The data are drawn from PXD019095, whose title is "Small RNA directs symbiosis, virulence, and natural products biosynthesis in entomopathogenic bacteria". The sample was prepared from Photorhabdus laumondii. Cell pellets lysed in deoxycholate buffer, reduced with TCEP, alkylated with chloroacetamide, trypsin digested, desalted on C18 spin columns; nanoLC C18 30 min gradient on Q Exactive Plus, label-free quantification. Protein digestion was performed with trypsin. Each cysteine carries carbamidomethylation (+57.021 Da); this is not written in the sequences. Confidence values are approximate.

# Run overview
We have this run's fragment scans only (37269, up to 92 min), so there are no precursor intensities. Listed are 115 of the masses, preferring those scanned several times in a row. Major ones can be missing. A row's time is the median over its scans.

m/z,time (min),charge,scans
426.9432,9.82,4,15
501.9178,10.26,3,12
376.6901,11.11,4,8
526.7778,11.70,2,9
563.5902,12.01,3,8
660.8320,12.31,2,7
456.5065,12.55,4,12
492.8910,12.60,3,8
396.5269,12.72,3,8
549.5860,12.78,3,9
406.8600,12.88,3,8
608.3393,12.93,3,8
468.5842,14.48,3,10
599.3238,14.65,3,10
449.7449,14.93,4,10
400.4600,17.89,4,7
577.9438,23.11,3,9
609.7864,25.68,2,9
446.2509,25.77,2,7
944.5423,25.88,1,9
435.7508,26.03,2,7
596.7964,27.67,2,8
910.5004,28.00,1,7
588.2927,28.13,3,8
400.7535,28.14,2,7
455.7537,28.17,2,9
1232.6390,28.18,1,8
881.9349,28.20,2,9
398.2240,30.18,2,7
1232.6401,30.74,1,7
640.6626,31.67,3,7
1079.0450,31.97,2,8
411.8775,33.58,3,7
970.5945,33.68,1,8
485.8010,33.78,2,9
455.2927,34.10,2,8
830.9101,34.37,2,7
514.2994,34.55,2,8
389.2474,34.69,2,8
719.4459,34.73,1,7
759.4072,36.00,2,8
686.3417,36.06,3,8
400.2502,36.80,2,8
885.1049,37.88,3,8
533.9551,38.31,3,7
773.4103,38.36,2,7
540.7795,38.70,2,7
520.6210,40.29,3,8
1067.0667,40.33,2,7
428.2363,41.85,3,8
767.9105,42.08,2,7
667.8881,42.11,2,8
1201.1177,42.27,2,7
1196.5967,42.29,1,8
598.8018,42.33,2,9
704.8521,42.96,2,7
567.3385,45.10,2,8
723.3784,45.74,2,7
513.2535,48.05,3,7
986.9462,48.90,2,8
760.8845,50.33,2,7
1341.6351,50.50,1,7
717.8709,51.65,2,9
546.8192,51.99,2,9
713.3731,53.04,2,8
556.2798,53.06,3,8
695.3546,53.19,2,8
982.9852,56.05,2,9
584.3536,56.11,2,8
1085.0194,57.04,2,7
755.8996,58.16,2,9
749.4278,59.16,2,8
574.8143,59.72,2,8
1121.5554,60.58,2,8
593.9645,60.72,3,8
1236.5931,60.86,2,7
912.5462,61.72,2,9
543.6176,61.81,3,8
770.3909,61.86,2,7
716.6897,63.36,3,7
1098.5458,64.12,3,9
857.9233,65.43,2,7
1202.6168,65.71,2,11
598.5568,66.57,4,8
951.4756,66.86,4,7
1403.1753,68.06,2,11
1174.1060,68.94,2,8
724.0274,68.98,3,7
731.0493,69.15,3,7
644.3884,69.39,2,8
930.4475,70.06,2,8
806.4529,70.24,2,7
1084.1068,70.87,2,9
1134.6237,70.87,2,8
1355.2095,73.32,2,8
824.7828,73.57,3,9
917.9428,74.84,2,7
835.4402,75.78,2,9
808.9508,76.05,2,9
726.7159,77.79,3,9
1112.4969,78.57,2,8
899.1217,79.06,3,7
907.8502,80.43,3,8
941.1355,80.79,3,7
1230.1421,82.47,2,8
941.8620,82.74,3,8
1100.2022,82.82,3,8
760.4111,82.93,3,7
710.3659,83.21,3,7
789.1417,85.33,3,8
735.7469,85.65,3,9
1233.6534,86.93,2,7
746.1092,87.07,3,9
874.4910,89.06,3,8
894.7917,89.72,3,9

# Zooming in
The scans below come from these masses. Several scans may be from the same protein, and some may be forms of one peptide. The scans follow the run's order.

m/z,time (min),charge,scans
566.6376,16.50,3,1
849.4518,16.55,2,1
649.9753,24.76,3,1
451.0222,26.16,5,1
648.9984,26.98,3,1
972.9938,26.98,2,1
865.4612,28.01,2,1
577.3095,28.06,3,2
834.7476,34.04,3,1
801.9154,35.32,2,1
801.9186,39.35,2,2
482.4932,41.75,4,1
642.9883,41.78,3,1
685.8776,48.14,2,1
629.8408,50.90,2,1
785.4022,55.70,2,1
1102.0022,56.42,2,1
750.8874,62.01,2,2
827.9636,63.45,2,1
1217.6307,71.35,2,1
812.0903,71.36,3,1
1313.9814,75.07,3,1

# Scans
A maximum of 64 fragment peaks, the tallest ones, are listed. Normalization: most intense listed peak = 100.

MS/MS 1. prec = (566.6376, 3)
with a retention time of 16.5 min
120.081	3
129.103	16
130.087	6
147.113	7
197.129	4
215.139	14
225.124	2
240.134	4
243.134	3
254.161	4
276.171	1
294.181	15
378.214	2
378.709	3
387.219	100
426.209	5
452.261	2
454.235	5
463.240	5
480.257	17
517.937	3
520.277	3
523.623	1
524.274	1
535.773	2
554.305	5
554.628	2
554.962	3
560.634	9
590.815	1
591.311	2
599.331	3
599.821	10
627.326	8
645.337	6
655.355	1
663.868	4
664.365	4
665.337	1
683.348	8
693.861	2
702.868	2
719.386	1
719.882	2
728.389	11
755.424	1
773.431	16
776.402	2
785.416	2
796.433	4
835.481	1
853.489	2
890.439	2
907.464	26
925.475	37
Peak annotations: y6 2+ = 387.219 | b8 = 925.475 | b8-H2O = 907.464 | PRPE internal = 480.257 | y6 = 773.431 | y1-H2O = 129.103 | y2 = 294.181 | a2 = 215.139 | y12 2+ = 728.389 | y10 2+ = 599.821 | p-H2O 3+ = 560.634 | PRPEF internal = 627.326 | y1 = 147.113 | y1-NH3 = 130.087 | PGRD internal = 426.209 | b8-H2O 2+ = 454.235 | b8 2+ = 463.240 | PR internal = 254.161 | y11 2+ isotope = 664.365 | y11 2+ = 663.868 | y4 = 520.277 | b2 = 243.134 | y6-NH3 2+ = 378.709 | F immonium = 120.081 | y10-NH3 2+ = 591.311 | b12-H2O 2+ = 693.861 | b12 2+ = 702.868 | y6-H2O 2+ = 378.214 | y12-NH3 2+ = 719.882 | b13 2+ = 776.402 | b2-H2O = 225.124 | y12-H2O 2+ = 719.386 | y11-NH3 2+ = 655.355 | y13 3+ = 523.623 | y2-H2O = 276.171 | y6-H2O = 755.424 | y10-H2O 2+ = 590.815
Peptide candidates: {"ELEKPGRDPRPEFK": "probable"}

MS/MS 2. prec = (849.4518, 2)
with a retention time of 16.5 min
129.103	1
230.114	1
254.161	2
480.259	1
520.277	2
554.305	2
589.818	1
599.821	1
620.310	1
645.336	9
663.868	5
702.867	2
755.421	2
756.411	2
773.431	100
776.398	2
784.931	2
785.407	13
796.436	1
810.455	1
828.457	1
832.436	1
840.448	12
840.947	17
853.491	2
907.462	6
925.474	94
The same neutral mass as scan 1, in a different charge state and at about the same time. Recurring here: scan 1's b8, b12 2+, b13 2+, y4, y6, y10 2+ and y11 2+.
Peak annotations: y6 = 773.431 | b8 = 925.474 | p-NH3 2+ = 840.947 | p-H2O 2+ = 840.448 | b8-H2O = 907.462 | y11 2+ = 663.868 | y13 2+ = 784.931 | b13 2+ = 776.398 | y6-H2O = 755.421 | y4 = 520.277 | b12 2+ = 702.867 | y6-NH3 = 756.411 | PR internal = 254.161 | y1-H2O = 129.103 | y10 2+ = 599.821 | b10 2+ = 589.818 | b7 = 810.455 | PRPE internal = 480.259
Peptide candidates: {"ELEKPGRDPRPEFK": "secure"}

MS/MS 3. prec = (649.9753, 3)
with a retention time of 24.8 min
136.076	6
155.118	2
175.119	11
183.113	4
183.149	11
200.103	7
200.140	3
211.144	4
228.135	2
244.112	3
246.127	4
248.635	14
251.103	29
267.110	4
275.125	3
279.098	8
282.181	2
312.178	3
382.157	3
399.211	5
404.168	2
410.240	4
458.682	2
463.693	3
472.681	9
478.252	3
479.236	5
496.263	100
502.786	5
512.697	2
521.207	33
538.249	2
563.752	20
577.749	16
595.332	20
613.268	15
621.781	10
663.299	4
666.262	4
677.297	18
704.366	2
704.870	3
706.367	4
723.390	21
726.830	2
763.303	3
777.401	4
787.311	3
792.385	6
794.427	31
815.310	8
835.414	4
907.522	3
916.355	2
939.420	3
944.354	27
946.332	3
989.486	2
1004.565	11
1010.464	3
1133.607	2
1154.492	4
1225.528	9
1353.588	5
Peak annotations: y4 = 496.263 | b8 2+ = 521.207 | y7 = 794.427 | a2 = 251.103 | b7 = 944.354 | y6 = 723.390 | y5 = 595.332 | b11 2+ = 677.297 | b9 2+ = 577.749 | b10 2+ = 613.268 | y4 2+ = 248.635 | y1 = 175.119 | PI-CO internal = 183.149 | y9 = 1004.565 | b7 2+ = 472.681 | b10 = 1225.528 | b6 = 815.310 | b2 = 279.098 | AQ internal = 200.103 | Y immonium = 136.076 | y4-NH3 = 479.236 | y3 = 399.211 | b11 = 1353.588 | y9 2+ = 502.786 | b9 = 1154.492 | y7-NH3 = 777.401 | y6-NH3 = 706.367 | y14 2+ = 835.414 | HE internal = 267.110 | PIAQ internal = 410.240 | PI internal = 211.144 | y12 2+ isotope = 704.870 | HH internal = 275.125 | a6 = 787.311 | y2 = 312.178 | QV-CO internal = 200.140 | y4-H2O = 478.252 | PIA internal = 282.181 | a7 = 916.355 | y10 = 1133.607 | QV internal = 228.135 | y12 2+ = 704.366 | HHE internal = 404.168 | b12 2+ = 726.830
Peptide candidates: {"DYFDHHEPIAQVPSHR": "secure"}

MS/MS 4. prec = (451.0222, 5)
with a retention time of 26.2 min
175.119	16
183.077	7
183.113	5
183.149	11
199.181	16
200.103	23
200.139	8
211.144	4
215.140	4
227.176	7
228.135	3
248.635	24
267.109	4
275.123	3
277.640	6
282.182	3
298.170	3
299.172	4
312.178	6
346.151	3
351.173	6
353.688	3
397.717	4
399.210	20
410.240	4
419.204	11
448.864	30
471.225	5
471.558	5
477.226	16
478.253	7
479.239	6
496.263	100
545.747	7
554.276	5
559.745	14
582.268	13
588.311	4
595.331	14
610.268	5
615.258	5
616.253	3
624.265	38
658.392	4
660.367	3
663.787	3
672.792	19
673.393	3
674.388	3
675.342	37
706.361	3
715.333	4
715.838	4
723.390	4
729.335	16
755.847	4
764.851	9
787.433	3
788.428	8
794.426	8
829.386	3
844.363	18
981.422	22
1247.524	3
Against scan 3, the neutral mass is about 303.17 Da heavier. The peaks in common include that scan's y1, y2, y3, y4, y4 2+, y5, y6 and y7. Shifted by that mass, divided by the ion's charge: that scan's b2 to 582.268 (b4 here), b7 to 1247.524 (b9 here), b7 2+ to 624.265 (b9 2+ here), b8 2+ to 672.792 (b10 2+ here), b10 2+ to 764.851 (b12 2+ here).
Peak annotations: y4 = 496.263 | b9 2+ = 624.265 | b10 3+ = 448.864 | y4 2+ = 248.635 | AQ internal = 200.103 | b7 = 981.422 | y3 = 399.210 | b10 2+ = 672.792 | b6 = 844.363 | b5 = 729.335 | y1 = 175.119 | y5 = 595.331 | b8 2+ = 559.745 | b4 = 582.268 | PI-CO internal = 183.149 | b3 = 419.204 | b12 2+ = 764.851 | QV-CO internal = 200.139 | y7 = 794.426 | y4-H2O = 478.253 | y2 = 312.178 | y4-NH3 = 479.239 | b9-H2O 2+ = 615.258 | a4 = 554.276 | y7 2+ = 397.717 | HE internal = 267.109 | y6 = 723.390 | PI internal = 211.144 | PIAQ internal = 410.240 | b12-H2O 2+ = 755.847 | AQV internal = 299.172 | PIA internal = 282.182 | y6-NH3 2+ = 353.688 | QV internal = 228.135 | HH internal = 275.123 | b9 = 1247.524 | y6-NH3 = 706.361 | b10-H2O 2+ = 663.787 | y5 2+ = 298.170
Peptide candidates: {"FRDYFDHHEPIAQVPSHR": "secure"}

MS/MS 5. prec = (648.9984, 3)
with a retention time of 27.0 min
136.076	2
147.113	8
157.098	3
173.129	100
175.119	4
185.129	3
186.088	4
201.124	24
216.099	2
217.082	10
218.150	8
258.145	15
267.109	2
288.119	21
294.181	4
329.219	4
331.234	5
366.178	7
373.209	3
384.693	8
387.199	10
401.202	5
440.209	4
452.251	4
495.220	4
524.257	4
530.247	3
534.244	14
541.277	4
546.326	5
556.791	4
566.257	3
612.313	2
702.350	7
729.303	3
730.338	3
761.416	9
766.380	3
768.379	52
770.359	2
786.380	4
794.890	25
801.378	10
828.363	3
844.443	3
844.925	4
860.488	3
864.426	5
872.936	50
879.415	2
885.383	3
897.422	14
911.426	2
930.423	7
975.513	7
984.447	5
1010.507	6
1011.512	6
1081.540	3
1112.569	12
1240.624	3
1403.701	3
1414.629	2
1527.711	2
Peak annotations: a2 = 173.129 | y16 2+ = 872.936 | y14 2+ = 794.890 | b2 = 201.124 | b3 = 258.145 | b10-H2O 2+ = 534.244 | y10 = 1112.569 | y7 = 761.416 | y1 = 147.113 | y2 = 218.150 | y9 = 975.513 | y12 2+ = 702.350 | b16 2+ = 864.426 | y3 = 331.234 | y5 = 546.326 | y14-NH3 2+ = 786.380 | GQ internal = 186.088 | y10 2+ = 556.791 | GV internal = 157.098 | y8 = 860.488 | y11 = 1240.624 | y12 = 1403.701 | LA internal = 185.129 | y13 2+ = 766.380 | SQ internal = 216.099 | Y immonium = 136.076
Peptide candidates: {"SIGVGQYQHDVSQSQLAK": "secure"}

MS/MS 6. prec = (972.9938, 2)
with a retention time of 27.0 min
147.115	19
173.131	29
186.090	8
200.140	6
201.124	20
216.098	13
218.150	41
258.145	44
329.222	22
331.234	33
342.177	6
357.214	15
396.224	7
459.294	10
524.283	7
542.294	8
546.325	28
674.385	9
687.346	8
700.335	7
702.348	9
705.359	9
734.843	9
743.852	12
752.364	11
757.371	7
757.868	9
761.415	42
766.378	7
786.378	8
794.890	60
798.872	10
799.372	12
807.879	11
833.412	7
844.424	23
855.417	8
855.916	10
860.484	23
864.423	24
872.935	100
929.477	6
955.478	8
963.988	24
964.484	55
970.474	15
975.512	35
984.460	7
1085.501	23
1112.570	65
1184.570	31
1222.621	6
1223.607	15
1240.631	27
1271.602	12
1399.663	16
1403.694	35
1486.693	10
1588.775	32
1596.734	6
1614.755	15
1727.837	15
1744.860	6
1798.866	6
The same neutral mass as scan 5, at another charge and at about the same time. The peaks in common include scan 5's y9, y10, y11, y12, y12 2+, y13 2+, y14 2+ and y16 2+.
Peak annotations: y16 2+ = 872.935 | y10 = 1112.570 | y14 2+ = 794.890 | p-NH3 2+ = 964.484 | b3 = 258.145 | y7 = 761.415 | y2 = 218.150 | y9 = 975.512 | y12 = 1403.694 | y3 = 331.234 | y14 = 1588.775 | b11 = 1184.570 | a2 = 173.131 | y5 = 546.325 | y11 = 1240.631 | b16 2+ = 864.423 | p-H2O 2+ = 963.988 | b10 = 1085.501 | y15 2+ = 844.424 | y8 = 860.484 | a4 = 329.222 | b2 = 201.124 | y1 = 147.115 | b13 = 1399.663 | y11-NH3 = 1223.607 | b4 = 357.214 | b16 = 1727.837 | b15 = 1614.755 | b9 = 970.474 | SQ internal = 216.098 | b12 = 1271.602 | b15-NH3 2+ = 799.372 | b14 2+ = 743.852 | b15 2+ = 807.879 | y4 = 459.294 | b16-NH3 2+ = 855.916 | b15-H2O 2+ = 798.872 | b14 = 1486.693 | b7 = 705.359 | y12 2+ = 702.348 | y13-NH3 2+ = 757.868 | b14-H2O 2+ = 734.843 | y6 = 674.385 | b16-H2O 2+ = 855.417 | GQ internal = 186.090 | b6 = 542.294 | y14-NH3 2+ = 786.378 | b7-H2O = 687.346 | b6-H2O = 524.283 | b13 2+ = 700.335 | b8 = 833.412 | y13 2+ = 766.378 | b5-H2O = 396.224 | y13-H2O 2+ = 757.371 | y17 2+ = 929.477 | y16 = 1744.860 | GVGQ internal = 342.177 | b17 = 1798.866 | y11-H2O = 1222.621 | b15-H2O = 1596.734 | y2-H2O = 200.140
Peptide candidates: {"SIGVGQYQHDVSQSQLAK": "secure"}

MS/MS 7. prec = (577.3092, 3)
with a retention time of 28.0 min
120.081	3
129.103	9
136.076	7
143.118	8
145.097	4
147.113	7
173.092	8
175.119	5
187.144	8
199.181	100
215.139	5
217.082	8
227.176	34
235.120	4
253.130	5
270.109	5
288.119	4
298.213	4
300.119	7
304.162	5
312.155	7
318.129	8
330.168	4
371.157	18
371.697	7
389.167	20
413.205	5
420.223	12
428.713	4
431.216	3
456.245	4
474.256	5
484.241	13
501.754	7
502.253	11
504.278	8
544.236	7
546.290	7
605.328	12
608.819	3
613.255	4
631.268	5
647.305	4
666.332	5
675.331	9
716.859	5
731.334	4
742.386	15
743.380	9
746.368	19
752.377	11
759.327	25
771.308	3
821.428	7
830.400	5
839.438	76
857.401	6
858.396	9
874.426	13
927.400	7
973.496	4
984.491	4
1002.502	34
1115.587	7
Peak annotations: a2 = 199.181 | y8 = 839.438 | b2 = 227.176 | y9 = 1002.502 | ATDT internal = 389.167 | y7 = 742.386 | y8 2+ = 420.223 | y6 = 605.328 | y14 2+ = 752.377 | y1-H2O = 129.103 | y7 isotope = 743.380 | TD internal = 217.082 | TDT internal = 318.129 | AT internal = 173.092 | TI-CO internal = 187.144 | y5 = 504.278 | y8-H2O = 821.428 | Y immonium = 136.076 | y1 = 147.113 | y9 2+ = 501.754 | y10 = 1115.587 | y7 2+ = 371.697 | TDT-H2O internal = 300.119 | DTI-H2O internal = 312.155 | ATD-H2O internal = 270.109 | TI internal = 215.139 | y13 2+ = 716.859 | y12 2+ = 666.332 | AT-CO internal = 145.097 | y9-H2O = 984.491 | ATD internal = 288.119 | PH internal = 235.120 | DTI internal = 330.168 | b3 = 298.213 | TDTI internal = 431.216 | y11 2+ = 608.819
Peptide candidates: {"LIATDTIYPHTGQTAK": "secure"}

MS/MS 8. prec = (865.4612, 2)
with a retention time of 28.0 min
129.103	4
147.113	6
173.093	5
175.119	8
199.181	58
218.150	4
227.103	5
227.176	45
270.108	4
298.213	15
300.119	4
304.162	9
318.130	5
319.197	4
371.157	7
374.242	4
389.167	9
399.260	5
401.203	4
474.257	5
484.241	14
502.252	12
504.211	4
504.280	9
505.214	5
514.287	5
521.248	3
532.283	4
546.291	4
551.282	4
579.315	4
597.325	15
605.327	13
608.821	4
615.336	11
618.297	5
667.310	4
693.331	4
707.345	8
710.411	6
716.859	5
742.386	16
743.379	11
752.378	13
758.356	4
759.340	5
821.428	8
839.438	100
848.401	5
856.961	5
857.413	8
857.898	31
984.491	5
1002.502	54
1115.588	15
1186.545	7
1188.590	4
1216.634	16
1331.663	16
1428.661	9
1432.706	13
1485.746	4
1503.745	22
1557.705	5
The same neutral mass as scan 7, in a different charge state and at about the same time. Recurring here: scan 7's y6, y7, y8, y9, y10, y11 2+, y13 2+ and y14 2+.
Peak annotations: y8 = 839.438 | a2 = 199.181 | y9 = 1002.502 | b2 = 227.176 | y14 = 1503.745 | y7 = 742.386 | y12 = 1331.663 | y11 = 1216.634 | y10 = 1115.588 | b3 = 298.213 | b6-H2O = 597.325 | y13 = 1432.706 | y6 = 605.327 | y14 2+ = 752.378 | y14-H2O 2+ = 743.379 | b6 = 615.336 | y5 = 504.280 | ATDT internal = 389.167 | y8-H2O = 821.428 | b7-H2O = 710.411 | y1 = 147.113 | TDT internal = 318.130 | y13 2+ = 716.859 | AT internal = 173.093 | y9-H2O = 984.491 | b5 = 514.287 | b4 = 399.260 | y2 = 218.150 | y3 = 319.197 | y1-H2O = 129.103 | IATD internal = 401.203 | TDT-H2O internal = 300.119 | y14-H2O = 1485.746 | y11 2+ = 608.821 | PHTGQ internal = 521.248
Peptide candidates: {"LIATDTIYPHTGQTAK": "secure"}
Probably co-isolated: REEESQVQAELEER (2+, m/z 866.41): y1 = 175.119 | y2 = 304.162 | y4 = 546.291 | b10 = 1186.545 | y10 = 1188.590 | b12 = 1428.661 | b13 = 1557.705

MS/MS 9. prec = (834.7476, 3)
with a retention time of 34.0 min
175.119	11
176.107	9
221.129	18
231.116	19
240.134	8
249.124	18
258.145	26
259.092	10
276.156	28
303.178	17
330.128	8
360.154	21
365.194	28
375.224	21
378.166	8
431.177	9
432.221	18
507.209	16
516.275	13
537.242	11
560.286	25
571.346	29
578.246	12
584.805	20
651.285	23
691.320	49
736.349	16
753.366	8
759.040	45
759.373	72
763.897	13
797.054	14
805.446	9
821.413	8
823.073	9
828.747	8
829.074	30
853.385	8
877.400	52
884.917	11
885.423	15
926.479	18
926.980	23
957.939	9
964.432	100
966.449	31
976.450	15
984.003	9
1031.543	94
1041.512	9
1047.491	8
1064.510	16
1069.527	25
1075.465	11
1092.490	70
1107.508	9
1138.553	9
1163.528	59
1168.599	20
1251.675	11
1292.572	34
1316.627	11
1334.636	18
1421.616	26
Peak annotations: y9 = 1031.543 | y21 3+ isotope = 759.373 | y21 3+ = 759.040 | b18 2+ = 966.449 | p-NH3 3+ = 829.074 | y5 = 571.346 | y2 = 276.156 | b3 = 365.194 | y2-H2O = 258.145 | y20 2+ = 1069.527 | y17 2+ isotope = 926.980 | b6 = 651.285 | y3 = 375.224 | y10 2+ = 584.805 | y10 = 1168.599 | b13 = 1334.636 | y17 2+ = 926.479 | b14 2+ = 736.349 | b20 2+ = 1064.510 | b17 2+ isotope = 885.423 | b9 = 976.450 | y22 3+ = 797.054 | y14 2+ = 763.897 | y9 2+ = 516.275 | b13-H2O = 1316.627 | b5 = 537.242 | b17 2+ = 884.917 | b18-NH3 2+ = 957.939 | y7 = 805.446 | p-H2O 3+ = 828.747 | b10 = 1047.491 | y15 2+ = 821.413
Peptide candidates: {"INHGDNPLDASTVHPEAYPVVEK": "secure"}

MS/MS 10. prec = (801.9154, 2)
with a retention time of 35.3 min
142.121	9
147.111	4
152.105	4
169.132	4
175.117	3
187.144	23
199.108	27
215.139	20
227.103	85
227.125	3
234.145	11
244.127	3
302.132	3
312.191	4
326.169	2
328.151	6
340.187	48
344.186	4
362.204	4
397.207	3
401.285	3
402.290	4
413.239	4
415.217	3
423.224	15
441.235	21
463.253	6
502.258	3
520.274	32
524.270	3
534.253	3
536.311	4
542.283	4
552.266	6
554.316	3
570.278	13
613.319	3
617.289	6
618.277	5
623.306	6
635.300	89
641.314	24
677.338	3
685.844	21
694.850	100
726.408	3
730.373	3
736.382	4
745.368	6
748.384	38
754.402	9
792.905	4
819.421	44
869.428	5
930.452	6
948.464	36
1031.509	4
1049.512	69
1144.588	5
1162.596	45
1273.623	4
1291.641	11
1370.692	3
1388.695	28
Peak annotations: y13 2+ = 694.850 | y6 = 635.300 | PE internal = 227.103 | y10 = 1049.512 | PEL internal = 340.187 | y11 = 1162.596 | y8 = 819.421 | y7 = 748.384 | y9 = 948.464 | y5 = 520.274 | y13 = 1388.695 | TP internal = 199.108 | PELTEA internal = 641.314 | a2 = 187.144 | y13-H2O 2+ = 685.844 | b4 = 441.235 | b2 = 215.139 | b4-H2O = 423.224 | PELTE internal = 570.278 | y12 = 1291.641 | y2 = 234.145 | y4 = 463.253 | TPE internal = 328.151 | y14 2+ = 745.368 | y6-H2O = 617.289 | y9-H2O = 930.452 | y6-NH3 = 618.277 | y11-H2O = 1144.588 | p-H2O 2+ = 792.905 | y10-H2O = 1031.509 | y3 = 362.204 | a4 = 413.239 | y1 = 147.111 | b5-H2O = 536.311 | b3 = 312.191 | ELT internal = 344.186 | y12-H2O = 1273.623 | LTEA internal = 415.217 | y13-H2O = 1370.692 | TEA internal = 302.132 | b5 = 554.316 | y7-H2O = 730.373 | y5-H2O = 502.258 | ELT-H2O internal = 326.169
Peptide candidates: {"LTPELTEAIN(deam)GTQSK": "secure"}

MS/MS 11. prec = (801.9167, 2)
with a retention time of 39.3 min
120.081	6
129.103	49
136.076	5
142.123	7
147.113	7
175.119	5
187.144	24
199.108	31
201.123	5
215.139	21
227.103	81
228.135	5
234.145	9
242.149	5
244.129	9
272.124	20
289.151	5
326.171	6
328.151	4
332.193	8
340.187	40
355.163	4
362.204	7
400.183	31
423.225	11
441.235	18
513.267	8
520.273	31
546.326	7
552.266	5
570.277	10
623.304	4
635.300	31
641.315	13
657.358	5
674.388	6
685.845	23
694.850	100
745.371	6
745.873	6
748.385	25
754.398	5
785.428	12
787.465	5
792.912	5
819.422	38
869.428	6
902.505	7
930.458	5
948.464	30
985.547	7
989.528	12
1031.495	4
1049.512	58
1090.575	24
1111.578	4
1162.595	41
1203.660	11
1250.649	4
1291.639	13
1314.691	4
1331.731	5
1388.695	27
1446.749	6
The same precursor as scan 10, but 4 min later. The peaks in common include that scan's y8, y9, y10, y11, y12, y13, y13 2+ and y14 2+.
Peak annotations: y13 2+ = 694.850 | PE internal = 227.103 | y10 = 1049.512 | y1-H2O = 129.103 | y11 = 1162.595 | PEL internal = 340.187 | y8 = 819.422 | y5 = 520.273 | y6 = 635.300 | TP internal = 199.108 | y9 = 948.464 | y13 = 1388.695 | y7 = 748.385 | a2 = 187.144 | y13-H2O 2+ = 685.845 | b2 = 215.139 | b4 = 441.235 | y12 = 1291.639 | PELTEA internal = 641.315 | b4-H2O = 423.225 | PELTE internal = 570.277 | y2 = 234.145 | y1 = 147.113 | y3 = 362.204 | y14 2+ isotope = 745.873 | y14 2+ = 745.371 | y9-H2O = 930.458 | p-H2O 2+ = 792.912 | TPE internal = 328.151 | y10-H2O = 1031.495
Peptide candidates: {"LTPELTEAIN(deam)GTQSK": "secure"}

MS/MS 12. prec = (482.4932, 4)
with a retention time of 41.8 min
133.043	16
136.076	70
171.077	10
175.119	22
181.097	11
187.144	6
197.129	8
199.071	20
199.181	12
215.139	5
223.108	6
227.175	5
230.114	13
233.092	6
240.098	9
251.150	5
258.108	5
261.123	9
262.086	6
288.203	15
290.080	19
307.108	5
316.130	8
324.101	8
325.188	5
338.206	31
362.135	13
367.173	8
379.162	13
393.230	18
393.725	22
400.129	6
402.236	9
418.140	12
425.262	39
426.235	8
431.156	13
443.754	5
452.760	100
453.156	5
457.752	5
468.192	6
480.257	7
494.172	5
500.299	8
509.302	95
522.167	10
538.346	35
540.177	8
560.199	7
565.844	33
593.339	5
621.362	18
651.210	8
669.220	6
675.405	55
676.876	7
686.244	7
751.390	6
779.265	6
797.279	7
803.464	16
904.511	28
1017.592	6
Peak annotations: y7 2+ = 452.760 | y8 2+ = 509.302 | Y immonium = 136.076 | y5 = 675.405 | y3 = 425.262 | y4 = 538.346 | y9 2+ = 565.844 | y5 2+ = 338.206 | y7 = 904.511 | y1 = 175.119 | y6-NH3 2+ = 393.725 | b2-H2O = 199.071 | CE internal = 290.080 | y10-NH3 2+ = 621.362 | C(cam) immonium = 133.043 | y6 = 803.464 | y2 = 288.203 | TQ internal = 230.114 | b3-H2O = 362.135 | CEQ internal = 418.140 | II-CO internal = 199.181 | b4-H2O = 522.167 | y6 2+ = 402.236 | EQ-H2O internal = 240.098 | TQH internal = 367.173 | IT-H2O internal = 197.129 | b4 = 540.177 | b5-H2O = 651.210 | YC internal = 324.101 | y8-H2O 2+ = 500.299 | ITQH internal = 480.257 | b6 = 797.279 | y8 = 1017.592 | b6-H2O = 779.265 | IT-CO internal = 187.144 | b5 = 669.220 | CE-CO internal = 262.086 | CEQ-H2O internal = 400.129 | II internal = 227.175 | HL internal = 251.150 | IT internal = 215.139 | y7-H2O 2+ = 443.754 | EQ internal = 258.108
Peptide candidates: {"ESYCEQIITQHLHLR": "secure"}

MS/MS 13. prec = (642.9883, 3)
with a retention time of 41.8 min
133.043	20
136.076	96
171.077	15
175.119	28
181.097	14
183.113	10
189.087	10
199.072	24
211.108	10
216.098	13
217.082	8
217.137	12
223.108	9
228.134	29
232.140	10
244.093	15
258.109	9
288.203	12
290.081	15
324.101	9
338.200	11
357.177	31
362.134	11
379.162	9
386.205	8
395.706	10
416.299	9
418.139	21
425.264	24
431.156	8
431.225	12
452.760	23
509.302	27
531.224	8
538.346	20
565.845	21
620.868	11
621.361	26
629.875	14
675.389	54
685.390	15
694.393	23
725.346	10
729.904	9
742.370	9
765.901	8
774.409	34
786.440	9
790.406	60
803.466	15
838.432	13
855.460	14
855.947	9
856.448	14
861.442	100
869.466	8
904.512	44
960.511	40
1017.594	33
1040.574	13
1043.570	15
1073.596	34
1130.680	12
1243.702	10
Same neutral mass as scan 12, at another charge and at about the same time. Recurring here: scan 12's y3, y4, y6, y7, y7 2+, y8, y8 2+ and y9 2+.
Peak annotations: Y immonium = 136.076 | y7 = 904.512 | y12 2+ = 774.409 | y8 = 1017.594 | y1 = 175.119 | y8 2+ = 509.302 | y10-NH3 2+ = 621.361 | y3 = 425.264 | b2-H2O = 199.072 | y7 2+ = 452.760 | y11 2+ = 694.393 | CEQ internal = 418.139 | y9 2+ = 565.845 | y4 = 538.346 | C(cam) immonium = 133.043 | CE internal = 290.081 | y6 = 803.466 | y11-H2O 2+ = 685.390 | y10 2+ = 629.875 | y13 2+ isotope = 856.448 | y9 = 1130.680 | y2 = 288.203 | y10-H2O 2+ = 620.868 | b3-H2O = 362.134 | a2 = 189.087 | y6-NH3 = 786.440 | EQ internal = 258.109 | y13 2+ = 855.947 | YC internal = 324.101 | b2 = 217.082 | CEQI internal = 531.224 | y12-NH3 2+ = 765.901
Peptide candidates: {"ESYCEQIITQHLHLR": "secure"}

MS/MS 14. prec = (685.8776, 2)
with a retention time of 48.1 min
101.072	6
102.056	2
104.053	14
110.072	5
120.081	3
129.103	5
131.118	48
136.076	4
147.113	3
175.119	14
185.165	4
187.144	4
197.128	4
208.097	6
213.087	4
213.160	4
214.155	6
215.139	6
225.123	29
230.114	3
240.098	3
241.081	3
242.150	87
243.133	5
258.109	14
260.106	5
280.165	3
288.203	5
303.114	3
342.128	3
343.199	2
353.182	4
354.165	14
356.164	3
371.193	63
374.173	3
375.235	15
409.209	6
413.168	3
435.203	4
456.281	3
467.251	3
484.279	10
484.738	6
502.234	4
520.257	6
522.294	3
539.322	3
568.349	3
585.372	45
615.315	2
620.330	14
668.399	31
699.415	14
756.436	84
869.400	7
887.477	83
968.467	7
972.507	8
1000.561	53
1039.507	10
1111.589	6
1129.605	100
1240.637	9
Peak annotations: y10 = 1129.605 | b2 = 242.150 | y7 = 756.436 | y8 = 887.477 | b3 = 371.193 | y9 = 1000.561 | y5 = 585.372 | b2-NH3 = 225.123 | y3 = 375.235 | QE internal = 258.109 | M immonium = 104.053 | y1 = 175.119 | b3-NH3 = 354.165 | y6 = 699.415 | y11-H2O 2+ = 620.330 | b4 = 484.279 | y11-NH3 = 1240.637 | a2 = 214.155 | y10-H2O = 1111.589 | Q immonium = 101.072 | EL-CO internal = 215.139 | EL internal = 243.133 | y2 = 288.203 | b3-H2O = 353.182 | QELM internal = 502.234 | QE-H2O internal = 240.098 | a4 = 456.281 | y5-NH3 = 568.349 | ELM internal = 374.173 | MGN internal = 303.114 | b4-NH3 = 467.251 | QE-CO internal = 230.114 | ELM-H2O internal = 356.164 | a3 = 343.199 | E immonium = 102.056 | b5 = 615.315
Peptide candidates: {"LQELMGNPISLR": "secure"}

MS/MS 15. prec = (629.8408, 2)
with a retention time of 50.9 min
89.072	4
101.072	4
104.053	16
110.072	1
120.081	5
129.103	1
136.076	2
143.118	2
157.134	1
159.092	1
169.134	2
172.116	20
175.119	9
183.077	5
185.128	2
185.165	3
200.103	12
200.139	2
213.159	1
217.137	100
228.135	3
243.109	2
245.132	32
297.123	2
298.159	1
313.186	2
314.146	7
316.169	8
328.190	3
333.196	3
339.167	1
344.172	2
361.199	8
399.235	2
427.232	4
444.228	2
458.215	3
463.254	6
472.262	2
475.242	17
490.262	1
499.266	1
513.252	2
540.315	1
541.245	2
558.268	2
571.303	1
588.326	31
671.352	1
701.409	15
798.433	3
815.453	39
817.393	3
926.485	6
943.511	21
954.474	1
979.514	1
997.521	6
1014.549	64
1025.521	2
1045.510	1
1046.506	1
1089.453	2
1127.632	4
Peak annotations: a2 = 217.137 | y8 = 1014.549 | y6 = 815.453 | b2 = 245.132 | y4 = 588.326 | y7 = 943.511 | y3 = 475.242 | M immonium = 104.053 | y5 = 701.409 | AQ internal = 200.103 | y1 = 175.119 | b3 = 316.169 | y2 = 361.199 | AQN internal = 314.146 | y7-NH3 = 926.485 | y8-NH3 = 997.521 | y9 = 1127.632 | Q immonium = 101.072 | IAQN internal = 427.232 | y3-NH3 = 458.215 | NI internal = 228.135 | y6-NH3 = 798.433 | b5-NH3 = 541.245 | y2-NH3 = 344.172 | NI-CO internal = 200.139 | QN internal = 243.109 | b4 = 444.228 | b5 = 558.268 | IAQ internal = 313.186 | IA internal = 185.128 | y7 2+ = 472.262 | y4-NH3 = 571.303 | IA-CO internal = 157.134 | b3-H2O = 298.159 | W immonium = 159.092 | y8-NH3 2+ = 499.266 | b6 = 671.352
Peptide candidates: {"MIAQNIINWR": "secure"}

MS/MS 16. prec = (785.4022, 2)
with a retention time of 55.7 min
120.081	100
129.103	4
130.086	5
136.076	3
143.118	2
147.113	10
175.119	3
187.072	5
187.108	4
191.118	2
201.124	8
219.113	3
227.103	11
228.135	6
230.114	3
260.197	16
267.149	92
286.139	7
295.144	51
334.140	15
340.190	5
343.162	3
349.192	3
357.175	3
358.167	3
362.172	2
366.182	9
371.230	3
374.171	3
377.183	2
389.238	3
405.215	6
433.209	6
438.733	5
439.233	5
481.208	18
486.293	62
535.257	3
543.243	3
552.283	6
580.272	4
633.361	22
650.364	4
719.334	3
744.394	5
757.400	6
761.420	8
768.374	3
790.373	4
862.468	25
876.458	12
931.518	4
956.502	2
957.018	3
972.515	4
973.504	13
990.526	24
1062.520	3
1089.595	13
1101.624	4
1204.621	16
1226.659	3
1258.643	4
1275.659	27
Peak annotations: F immonium = 120.081 | a2 = 267.149 | y4 = 486.293 | b2 = 295.144 | y11 = 1275.659 | y7 = 862.468 | y8 = 990.526 | y5 = 633.361 | b4 = 481.208 | y10 = 1204.621 | y2 = 260.197 | FAD internal = 334.140 | y8-NH3 = 973.504 | y9 = 1089.595 | PE internal = 227.103 | y1 = 147.113 | b3 = 366.182 | y6 = 761.420 | ADV internal = 286.139 | VQ internal = 228.135 | FADV internal = 433.209 | a5 = 552.283 | PEI internal = 340.190 | y1-NH3 = 130.086 | y6-NH3 = 744.394 | AD internal = 187.072 | y1-H2O = 129.103 | y11-NH3 = 1258.643 | y8-H2O = 972.515 | b5 = 580.272 | QT internal = 230.114 | FA internal = 219.113 | FPE internal = 374.171 | DVQ internal = 343.162 | QTQ internal = 358.167 | y3-H2O = 371.230 | y3 = 389.238 | TQF internal = 377.183 | FA-CO internal = 191.118
Peptide candidates: {"FFADVQTQFPEIK": "secure"}

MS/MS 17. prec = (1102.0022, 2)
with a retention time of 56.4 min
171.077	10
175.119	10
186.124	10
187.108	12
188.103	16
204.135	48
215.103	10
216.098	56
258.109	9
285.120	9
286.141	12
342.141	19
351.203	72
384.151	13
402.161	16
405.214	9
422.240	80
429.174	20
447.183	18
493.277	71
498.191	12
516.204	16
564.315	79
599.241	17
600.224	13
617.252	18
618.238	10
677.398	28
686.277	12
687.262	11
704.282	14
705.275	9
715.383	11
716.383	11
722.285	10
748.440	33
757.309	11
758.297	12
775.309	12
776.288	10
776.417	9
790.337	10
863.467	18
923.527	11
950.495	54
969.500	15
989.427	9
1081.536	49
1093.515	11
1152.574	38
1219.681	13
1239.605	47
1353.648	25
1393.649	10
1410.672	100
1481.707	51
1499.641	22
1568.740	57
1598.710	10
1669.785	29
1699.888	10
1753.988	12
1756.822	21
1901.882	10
Peak annotations: y15 = 1410.672 | y4 = 422.240 | y6 = 564.315 | y3 = 351.203 | y5 = 493.277 | y17 = 1568.740 | b2 = 216.098 | y10 = 950.495 | y16 = 1481.707 | y11 = 1081.536 | y2 = 204.135 | y13 = 1239.605 | y12 = 1152.574 | y8 = 748.440 | y18 = 1669.785 | y7 = 677.398 | y14 = 1353.648 | y19 = 1756.822 | b5-H2O = 429.174 | b4-H2O = 342.141 | b5 = 447.183 | b7-H2O = 617.252 | y9 = 863.467 | a2 = 188.103 | b6-H2O = 516.204 | b8-H2O = 704.282 | y2-NH3 = 187.108 | y15-NH3 = 1393.649 | y2-H2O = 186.124 | b7-NH3 = 618.238 | b8-NH3 = 705.275 | b3-H2O = 285.120 | y4-NH3 = 405.214
Peptide candidates: {"NTSGSSTSAGNSAMSDALAAAFGK": "secure"}

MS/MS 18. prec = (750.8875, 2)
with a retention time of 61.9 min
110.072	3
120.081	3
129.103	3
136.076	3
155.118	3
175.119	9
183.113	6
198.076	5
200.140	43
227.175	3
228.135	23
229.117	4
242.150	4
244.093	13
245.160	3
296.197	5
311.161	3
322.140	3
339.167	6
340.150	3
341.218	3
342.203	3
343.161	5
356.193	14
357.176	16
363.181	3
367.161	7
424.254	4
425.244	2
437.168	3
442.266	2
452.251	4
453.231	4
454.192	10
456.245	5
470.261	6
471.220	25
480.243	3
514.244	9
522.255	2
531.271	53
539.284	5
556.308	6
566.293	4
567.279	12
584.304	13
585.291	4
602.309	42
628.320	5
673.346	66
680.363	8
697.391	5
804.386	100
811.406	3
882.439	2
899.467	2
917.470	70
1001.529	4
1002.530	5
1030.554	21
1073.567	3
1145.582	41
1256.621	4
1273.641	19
Peak annotations: y8 = 804.386 | y9 = 917.470 | y7 = 673.346 | y5 = 531.271 | a2 = 200.140 | y6 = 602.309 | y11 = 1145.582 | b4 = 471.220 | b2 = 228.135 | y10 = 1030.554 | y12 = 1273.641 | LQD internal = 357.176 | b3 = 356.193 | QD internal = 244.093 | b5 = 584.304 | b5-NH3 = 567.279 | b4-NH3 = 454.192 | y1 = 175.119 | y5-NH3 = 514.244 | b6-NH3 = 680.363 | b3-NH3 = 339.167 | a5 = 556.308 | LQDL internal = 470.261 | y12-H2O 2+ = 628.320 | b6 = 697.391 | y12-NH3 = 1256.621 | LQ internal = 242.150 | DL internal = 229.117 | b5-H2O = 566.293 | DLL internal = 342.203 | b7-NH3 = 811.406 | LL internal = 227.175 | y3 = 363.181 | b8-NH3 = 882.439 | b8 = 899.467
Peptide candidates: {"NLQDLLMAAPAGMR": "secure"}

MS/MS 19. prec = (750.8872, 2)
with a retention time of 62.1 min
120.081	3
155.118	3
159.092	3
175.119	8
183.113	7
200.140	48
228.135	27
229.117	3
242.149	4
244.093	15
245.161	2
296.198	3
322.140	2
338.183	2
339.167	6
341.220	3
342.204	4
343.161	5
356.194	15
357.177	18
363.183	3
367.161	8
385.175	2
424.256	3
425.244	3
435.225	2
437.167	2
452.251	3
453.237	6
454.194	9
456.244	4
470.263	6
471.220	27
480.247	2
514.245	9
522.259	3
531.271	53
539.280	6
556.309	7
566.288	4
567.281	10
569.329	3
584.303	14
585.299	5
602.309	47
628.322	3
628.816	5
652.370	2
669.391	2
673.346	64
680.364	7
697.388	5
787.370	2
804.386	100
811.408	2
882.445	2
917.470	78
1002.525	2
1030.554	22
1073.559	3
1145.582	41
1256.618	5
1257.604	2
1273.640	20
Same precursor as scan 18 and at about the same time. The peaks in common include that scan's y5, y6, y7, y8, y9, y10, y11 and y12.
Peak annotations: y8 = 804.386 | y9 = 917.470 | y7 = 673.346 | y5 = 531.271 | a2 = 200.140 | y6 = 602.309 | y11 = 1145.582 | b4 = 471.220 | b2 = 228.135 | y10 = 1030.554 | y12 = 1273.640 | LQD internal = 357.177 | QD internal = 244.093 | b3 = 356.194 | b5 = 584.303 | b5-NH3 = 567.281 | b4-NH3 = 454.194 | y5-NH3 = 514.245 | y1 = 175.119 | a5 = 556.309 | b6-NH3 = 680.364 | b3-NH3 = 339.167 | LQDL internal = 470.263 | b6 = 697.388 | y12-NH3 = 1256.618 | y12-NH3 2+ = 628.816 | b5 isotope = 585.299 | LQ internal = 242.149 | DLL internal = 342.204 | b5-H2O = 566.288 | y12-H2O 2+ = 628.322 | DL internal = 229.117 | y3 = 363.183 | b8-NH3 = 882.445 | y12-NH3 isotope = 1257.604 | b7-NH3 = 811.408 | b3-H2O = 338.183 | a6 = 669.391
Peptide candidates: {"NLQDLLMAAPAGMR": "secure"}

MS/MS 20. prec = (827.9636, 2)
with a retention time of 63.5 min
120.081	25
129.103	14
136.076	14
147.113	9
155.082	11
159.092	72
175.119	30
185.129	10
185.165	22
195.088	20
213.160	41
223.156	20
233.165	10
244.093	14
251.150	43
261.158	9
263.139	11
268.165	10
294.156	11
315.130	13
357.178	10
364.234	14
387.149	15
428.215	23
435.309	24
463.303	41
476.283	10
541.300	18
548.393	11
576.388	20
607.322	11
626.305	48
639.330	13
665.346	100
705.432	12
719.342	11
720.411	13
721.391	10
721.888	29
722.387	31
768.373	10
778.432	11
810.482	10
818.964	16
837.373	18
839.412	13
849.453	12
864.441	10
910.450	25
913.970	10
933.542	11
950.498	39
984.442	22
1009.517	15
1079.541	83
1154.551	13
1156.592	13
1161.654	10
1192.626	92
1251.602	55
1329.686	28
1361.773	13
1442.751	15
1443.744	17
Peak annotations: y11 2+ = 665.346 | y10 = 1192.626 | y9 = 1079.541 | LH internal = 251.150 | b4 = 463.303 | b2 = 213.160 | y8 = 950.498 | y12 2+ isotope = 722.387 | y1 = 175.119 | y12 2+ = 721.888 | y11 = 1329.686 | a4 = 435.309 | a2 = 185.165 | b5 = 576.388 | LH-CO internal = 223.156 | p-H2O 2+ = 818.964 | LLH internal = 364.234 | y6 = 720.411 | b6 = 705.432 | y7 = 849.453 | a5 = 548.393 | y5 = 607.322 | y13 2+ = 778.432 | y4 = 476.283
Peptide candidates: {"VLLHLETELMSTLR": "secure"}

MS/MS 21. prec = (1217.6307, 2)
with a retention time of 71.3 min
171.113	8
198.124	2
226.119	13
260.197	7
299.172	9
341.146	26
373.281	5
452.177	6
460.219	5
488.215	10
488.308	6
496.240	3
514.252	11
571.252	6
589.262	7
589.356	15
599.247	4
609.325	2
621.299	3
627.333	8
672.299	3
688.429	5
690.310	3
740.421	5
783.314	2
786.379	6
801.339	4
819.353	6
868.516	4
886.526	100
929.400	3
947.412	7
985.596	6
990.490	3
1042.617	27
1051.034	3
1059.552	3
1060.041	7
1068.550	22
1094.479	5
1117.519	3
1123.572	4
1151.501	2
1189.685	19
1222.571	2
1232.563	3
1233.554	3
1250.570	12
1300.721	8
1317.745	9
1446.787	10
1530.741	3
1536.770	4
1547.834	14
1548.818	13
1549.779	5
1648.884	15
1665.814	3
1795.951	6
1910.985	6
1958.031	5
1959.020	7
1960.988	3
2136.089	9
Peak annotations: y8 = 886.526 | y10 = 1042.617 | PQD internal = 341.146 | y19 2+ = 1068.550 | y11 = 1189.685 | y5 = 589.356 | y15 = 1648.884 | y14 = 1547.834 | QP internal = 226.119 | y14 isotope = 1548.818 | PTVTD internal = 514.252 | PQDF internal = 488.215 | y13 = 1446.787 | y19 = 2136.089 | y12 = 1317.745 | b3 = 299.172 | PTVTDI internal = 627.333 | b2 = 171.113 | y12-NH3 = 1300.721 | y2 = 260.197 | y19-NH3 2+ = 1060.041 | PQDFT internal = 589.262 | y16 = 1795.951 | y17 = 1910.985 | y9 = 985.596 | b7 = 786.379 | y4 = 488.308 | y3 = 373.281 | y6 = 688.429 | y8-H2O = 868.516 | y20-H2O 2+ = 1123.572 | b6-H2O = 621.299 | y19-H2O 2+ = 1059.552 | PQDFTT internal = 690.310 | b10 = 1117.519 | QP-CO internal = 198.124
Peptide candidates: {"GLQPQDFTTEQFGVPTVTDILK": "secure"}

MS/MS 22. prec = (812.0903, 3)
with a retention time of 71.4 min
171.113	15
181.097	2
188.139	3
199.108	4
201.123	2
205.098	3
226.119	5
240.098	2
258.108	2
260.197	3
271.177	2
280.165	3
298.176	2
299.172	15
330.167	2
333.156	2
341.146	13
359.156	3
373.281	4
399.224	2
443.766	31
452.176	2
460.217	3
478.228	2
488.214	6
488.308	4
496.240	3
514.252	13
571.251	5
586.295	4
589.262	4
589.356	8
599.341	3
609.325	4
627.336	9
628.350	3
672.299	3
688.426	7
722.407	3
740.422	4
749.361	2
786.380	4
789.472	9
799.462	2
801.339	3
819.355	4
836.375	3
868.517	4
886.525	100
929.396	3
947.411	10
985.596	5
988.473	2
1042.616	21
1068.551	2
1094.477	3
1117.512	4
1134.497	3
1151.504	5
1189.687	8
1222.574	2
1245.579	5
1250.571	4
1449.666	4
The same neutral mass as scan 21, in a different charge state and at about the same time. Recurring here: scan 21's y4, y5, y6, y8, y9, y10, y11 and y19 2+.
Peak annotations: y8 = 886.525 | y8 2+ = 443.766 | y10 = 1042.616 | b2 = 171.113 | b3 = 299.172 | PQD internal = 341.146 | PTVTD internal = 514.252 | y7 = 789.472 | PTVTDI internal = 627.336 | y11 = 1189.687 | y5 = 589.356 | y6 = 688.426 | PQDF internal = 488.214 | QP internal = 226.119 | b11 = 1245.579 | y9 = 985.596 | b7 = 786.380 | y8-H2O = 868.517 | PQDFT internal = 589.262 | b10 = 1117.512 | PT internal = 199.108 | y3 = 373.281 | y4 = 488.308 | b13 = 1449.666 | y2 = 260.197 | VPT-H2O internal = 280.165 | FG internal = 205.098 | TEQ internal = 359.156 | PTVTDI internal isotope = 628.350 | VPT internal = 298.176 | QFG internal = 333.156 | EQ internal = 258.108 | PTVT internal = 399.224 | TV internal = 201.123 | b9 = 988.473 | EQ-H2O internal = 240.098 | y19 2+ = 1068.551 | a3 = 271.177 | TDI internal = 330.167 | PT-H2O internal = 181.097
Peptide candidates: {"GLQPQDFTTEQFGVPTVTDILK": "secure"}

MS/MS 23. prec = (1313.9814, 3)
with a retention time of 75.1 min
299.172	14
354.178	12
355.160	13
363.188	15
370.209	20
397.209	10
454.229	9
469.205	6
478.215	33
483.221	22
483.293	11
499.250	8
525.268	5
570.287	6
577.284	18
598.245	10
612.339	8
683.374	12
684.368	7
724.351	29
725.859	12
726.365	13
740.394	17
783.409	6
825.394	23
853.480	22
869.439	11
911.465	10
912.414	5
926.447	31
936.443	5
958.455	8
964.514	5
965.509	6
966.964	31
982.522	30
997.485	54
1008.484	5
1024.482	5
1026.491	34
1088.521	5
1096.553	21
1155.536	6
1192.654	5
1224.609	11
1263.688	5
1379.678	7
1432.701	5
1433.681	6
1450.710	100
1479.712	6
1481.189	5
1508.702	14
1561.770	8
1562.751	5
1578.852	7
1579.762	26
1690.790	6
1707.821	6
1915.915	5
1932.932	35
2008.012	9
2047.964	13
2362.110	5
Peak annotations: y13 = 1450.710 | y9 = 997.485 | y17 = 1932.932 | y4 = 478.215 | y8 = 926.447 | y17 2+ = 966.964 | b10 = 982.522 | y6 = 724.351 | y14 = 1579.762 | y7 = 825.394 | PQQE internal = 483.221 | b9 = 853.480 | y10 = 1096.553 | b4 = 370.209 | y5 = 577.284 | b8 = 740.394 | y3 = 363.188 | b3 = 299.172 | y18 = 2047.964 | QEP internal = 355.160 | y13 2+ isotope = 726.365 | y13 2+ = 725.859 | b7 = 683.374 | PQQ internal = 354.178 | y11 = 1224.609 | b5 = 483.293 | GLEP internal = 397.209 | b19 = 2008.012 | PEQV internal = 454.229 | b6 = 612.339 | y9 2+ = 499.250 | y17-NH3 2+ = 958.455 | b7 isotope = 684.368 | b16 = 1578.852 | y15 = 1707.821 | y13-NH3 = 1433.681 | y15-NH3 = 1690.790 | y26 2+ = 1479.712 | QDPQ internal = 469.205 | b10-NH3 = 965.509 | y17-NH3 = 1915.915 | b10-H2O = 964.514 | PEQVA internal = 525.268 | y13-H2O = 1432.701 | y19 2+ = 1088.521 | b13 = 1263.688 | b12 = 1192.654 | y18 2+ = 1024.482 | y20 = 2362.110
Peptide candidates: {"GQIAIEAGLEPLADSLWQDPQQEPEQVATTFVDTDK": "secure"}

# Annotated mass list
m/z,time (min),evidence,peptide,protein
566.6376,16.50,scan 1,ELEKPGRDPRPEFK,S1 RNA-binding domain-containing protein (A0A6L9JSL3)
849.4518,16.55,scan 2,ELEKPGRDPRPEFK,S1 RNA-binding domain-containing protein (A0A6L9JSL3)
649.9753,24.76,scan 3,DYFDHHEPIAQVPSHR,S1 RNA-binding domain-containing protein (A0A6L9JSL3)
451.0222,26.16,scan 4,FRDYFDHHEPIAQVPSHR,S1 RNA-binding domain-containing protein (A0A6L9JSL3)
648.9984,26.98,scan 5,SIGVGQYQHDVSQSQLAK,S1 RNA-binding domain-containing protein (A0A6L9JSL3)
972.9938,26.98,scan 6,SIGVGQYQHDVSQSQLAK,S1 RNA-binding domain-containing protein (A0A6L9JSL3)
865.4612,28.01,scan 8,LIATDTIYPHTGQTAK,S1 RNA-binding domain-containing protein (A0A6L9JSL3)
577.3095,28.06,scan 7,LIATDTIYPHTGQTAK,S1 RNA-binding domain-containing protein (A0A6L9JSL3)
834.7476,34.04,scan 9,INHGDNPLDASTVHPEAYPVVEK,S1 RNA-binding domain-containing protein (A0A6L9JSL3)
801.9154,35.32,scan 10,LTPELTEAIN(deam)GTQSK,S1 RNA-binding domain-containing protein (A0A6L9JSL3)
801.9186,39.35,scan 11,LTPELTEAIN(deam)GTQSK,S1 RNA-binding domain-containing protein (A0A6L9JSL3)
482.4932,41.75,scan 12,ESYCEQIITQHLHLR,S1 RNA-binding domain-containing protein (A0A6L9JSL3)
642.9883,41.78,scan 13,ESYCEQIITQHLHLR,S1 RNA-binding domain-containing protein (A0A6L9JSL3)
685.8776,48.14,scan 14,LQELMGNPISLR,S1 RNA-binding domain-containing protein (A0A6L9JSL3)
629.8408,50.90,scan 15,MIAQNIINWR,S1 RNA-binding domain-containing protein (A0A6L9JSL3)
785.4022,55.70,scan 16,FFADVQTQFPEIK,S1 RNA-binding domain-containing protein (A0A6L9JSL3)
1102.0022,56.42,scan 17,NTSGSSTSAGNSAMSDALAAAFGK,S1 RNA-binding domain-containing protein (A0A6L9JSL3)
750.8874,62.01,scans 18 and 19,NLQDLLMAAPAGMR,S1 RNA-binding domain-containing protein (A0A6L9JSL3)
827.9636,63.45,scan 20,VLLHLETELMSTLR,S1 RNA-binding domain-containing protein (A0A6L9JSL3)
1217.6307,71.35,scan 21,GLQPQDFTTEQFGVPTVTDILK,S1 RNA-binding domain-containing protein (A0A6L9JSL3)
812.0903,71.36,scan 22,GLQPQDFTTEQFGVPTVTDILK,S1 RNA-binding domain-containing protein (A0A6L9JSL3)
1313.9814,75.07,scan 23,GQIAIEAGLEPLADSLWQDPQQEPEQVATTFVDTDK,S1 RNA-binding domain-containing protein (A0A6L9JSL3)

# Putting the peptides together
- Scans 1, 2, 3, 4, 5, 6, 7, 8, 9, 10, 11, 12, 13, 14, 15, 16, 17, 18, 19, 20, 21, 22 and 23: 16 peptides of S1 RNA-binding domain-containing protein (GPY51_18545, A0A6L9JSL3). These scans cover residues 82-96, 114-149, 204-221, 250-264, 286-299, 313-326, 350-365, 396-408, 463-480, 514-523, 555-577, 586-633 and 751-774 of its 776 residues.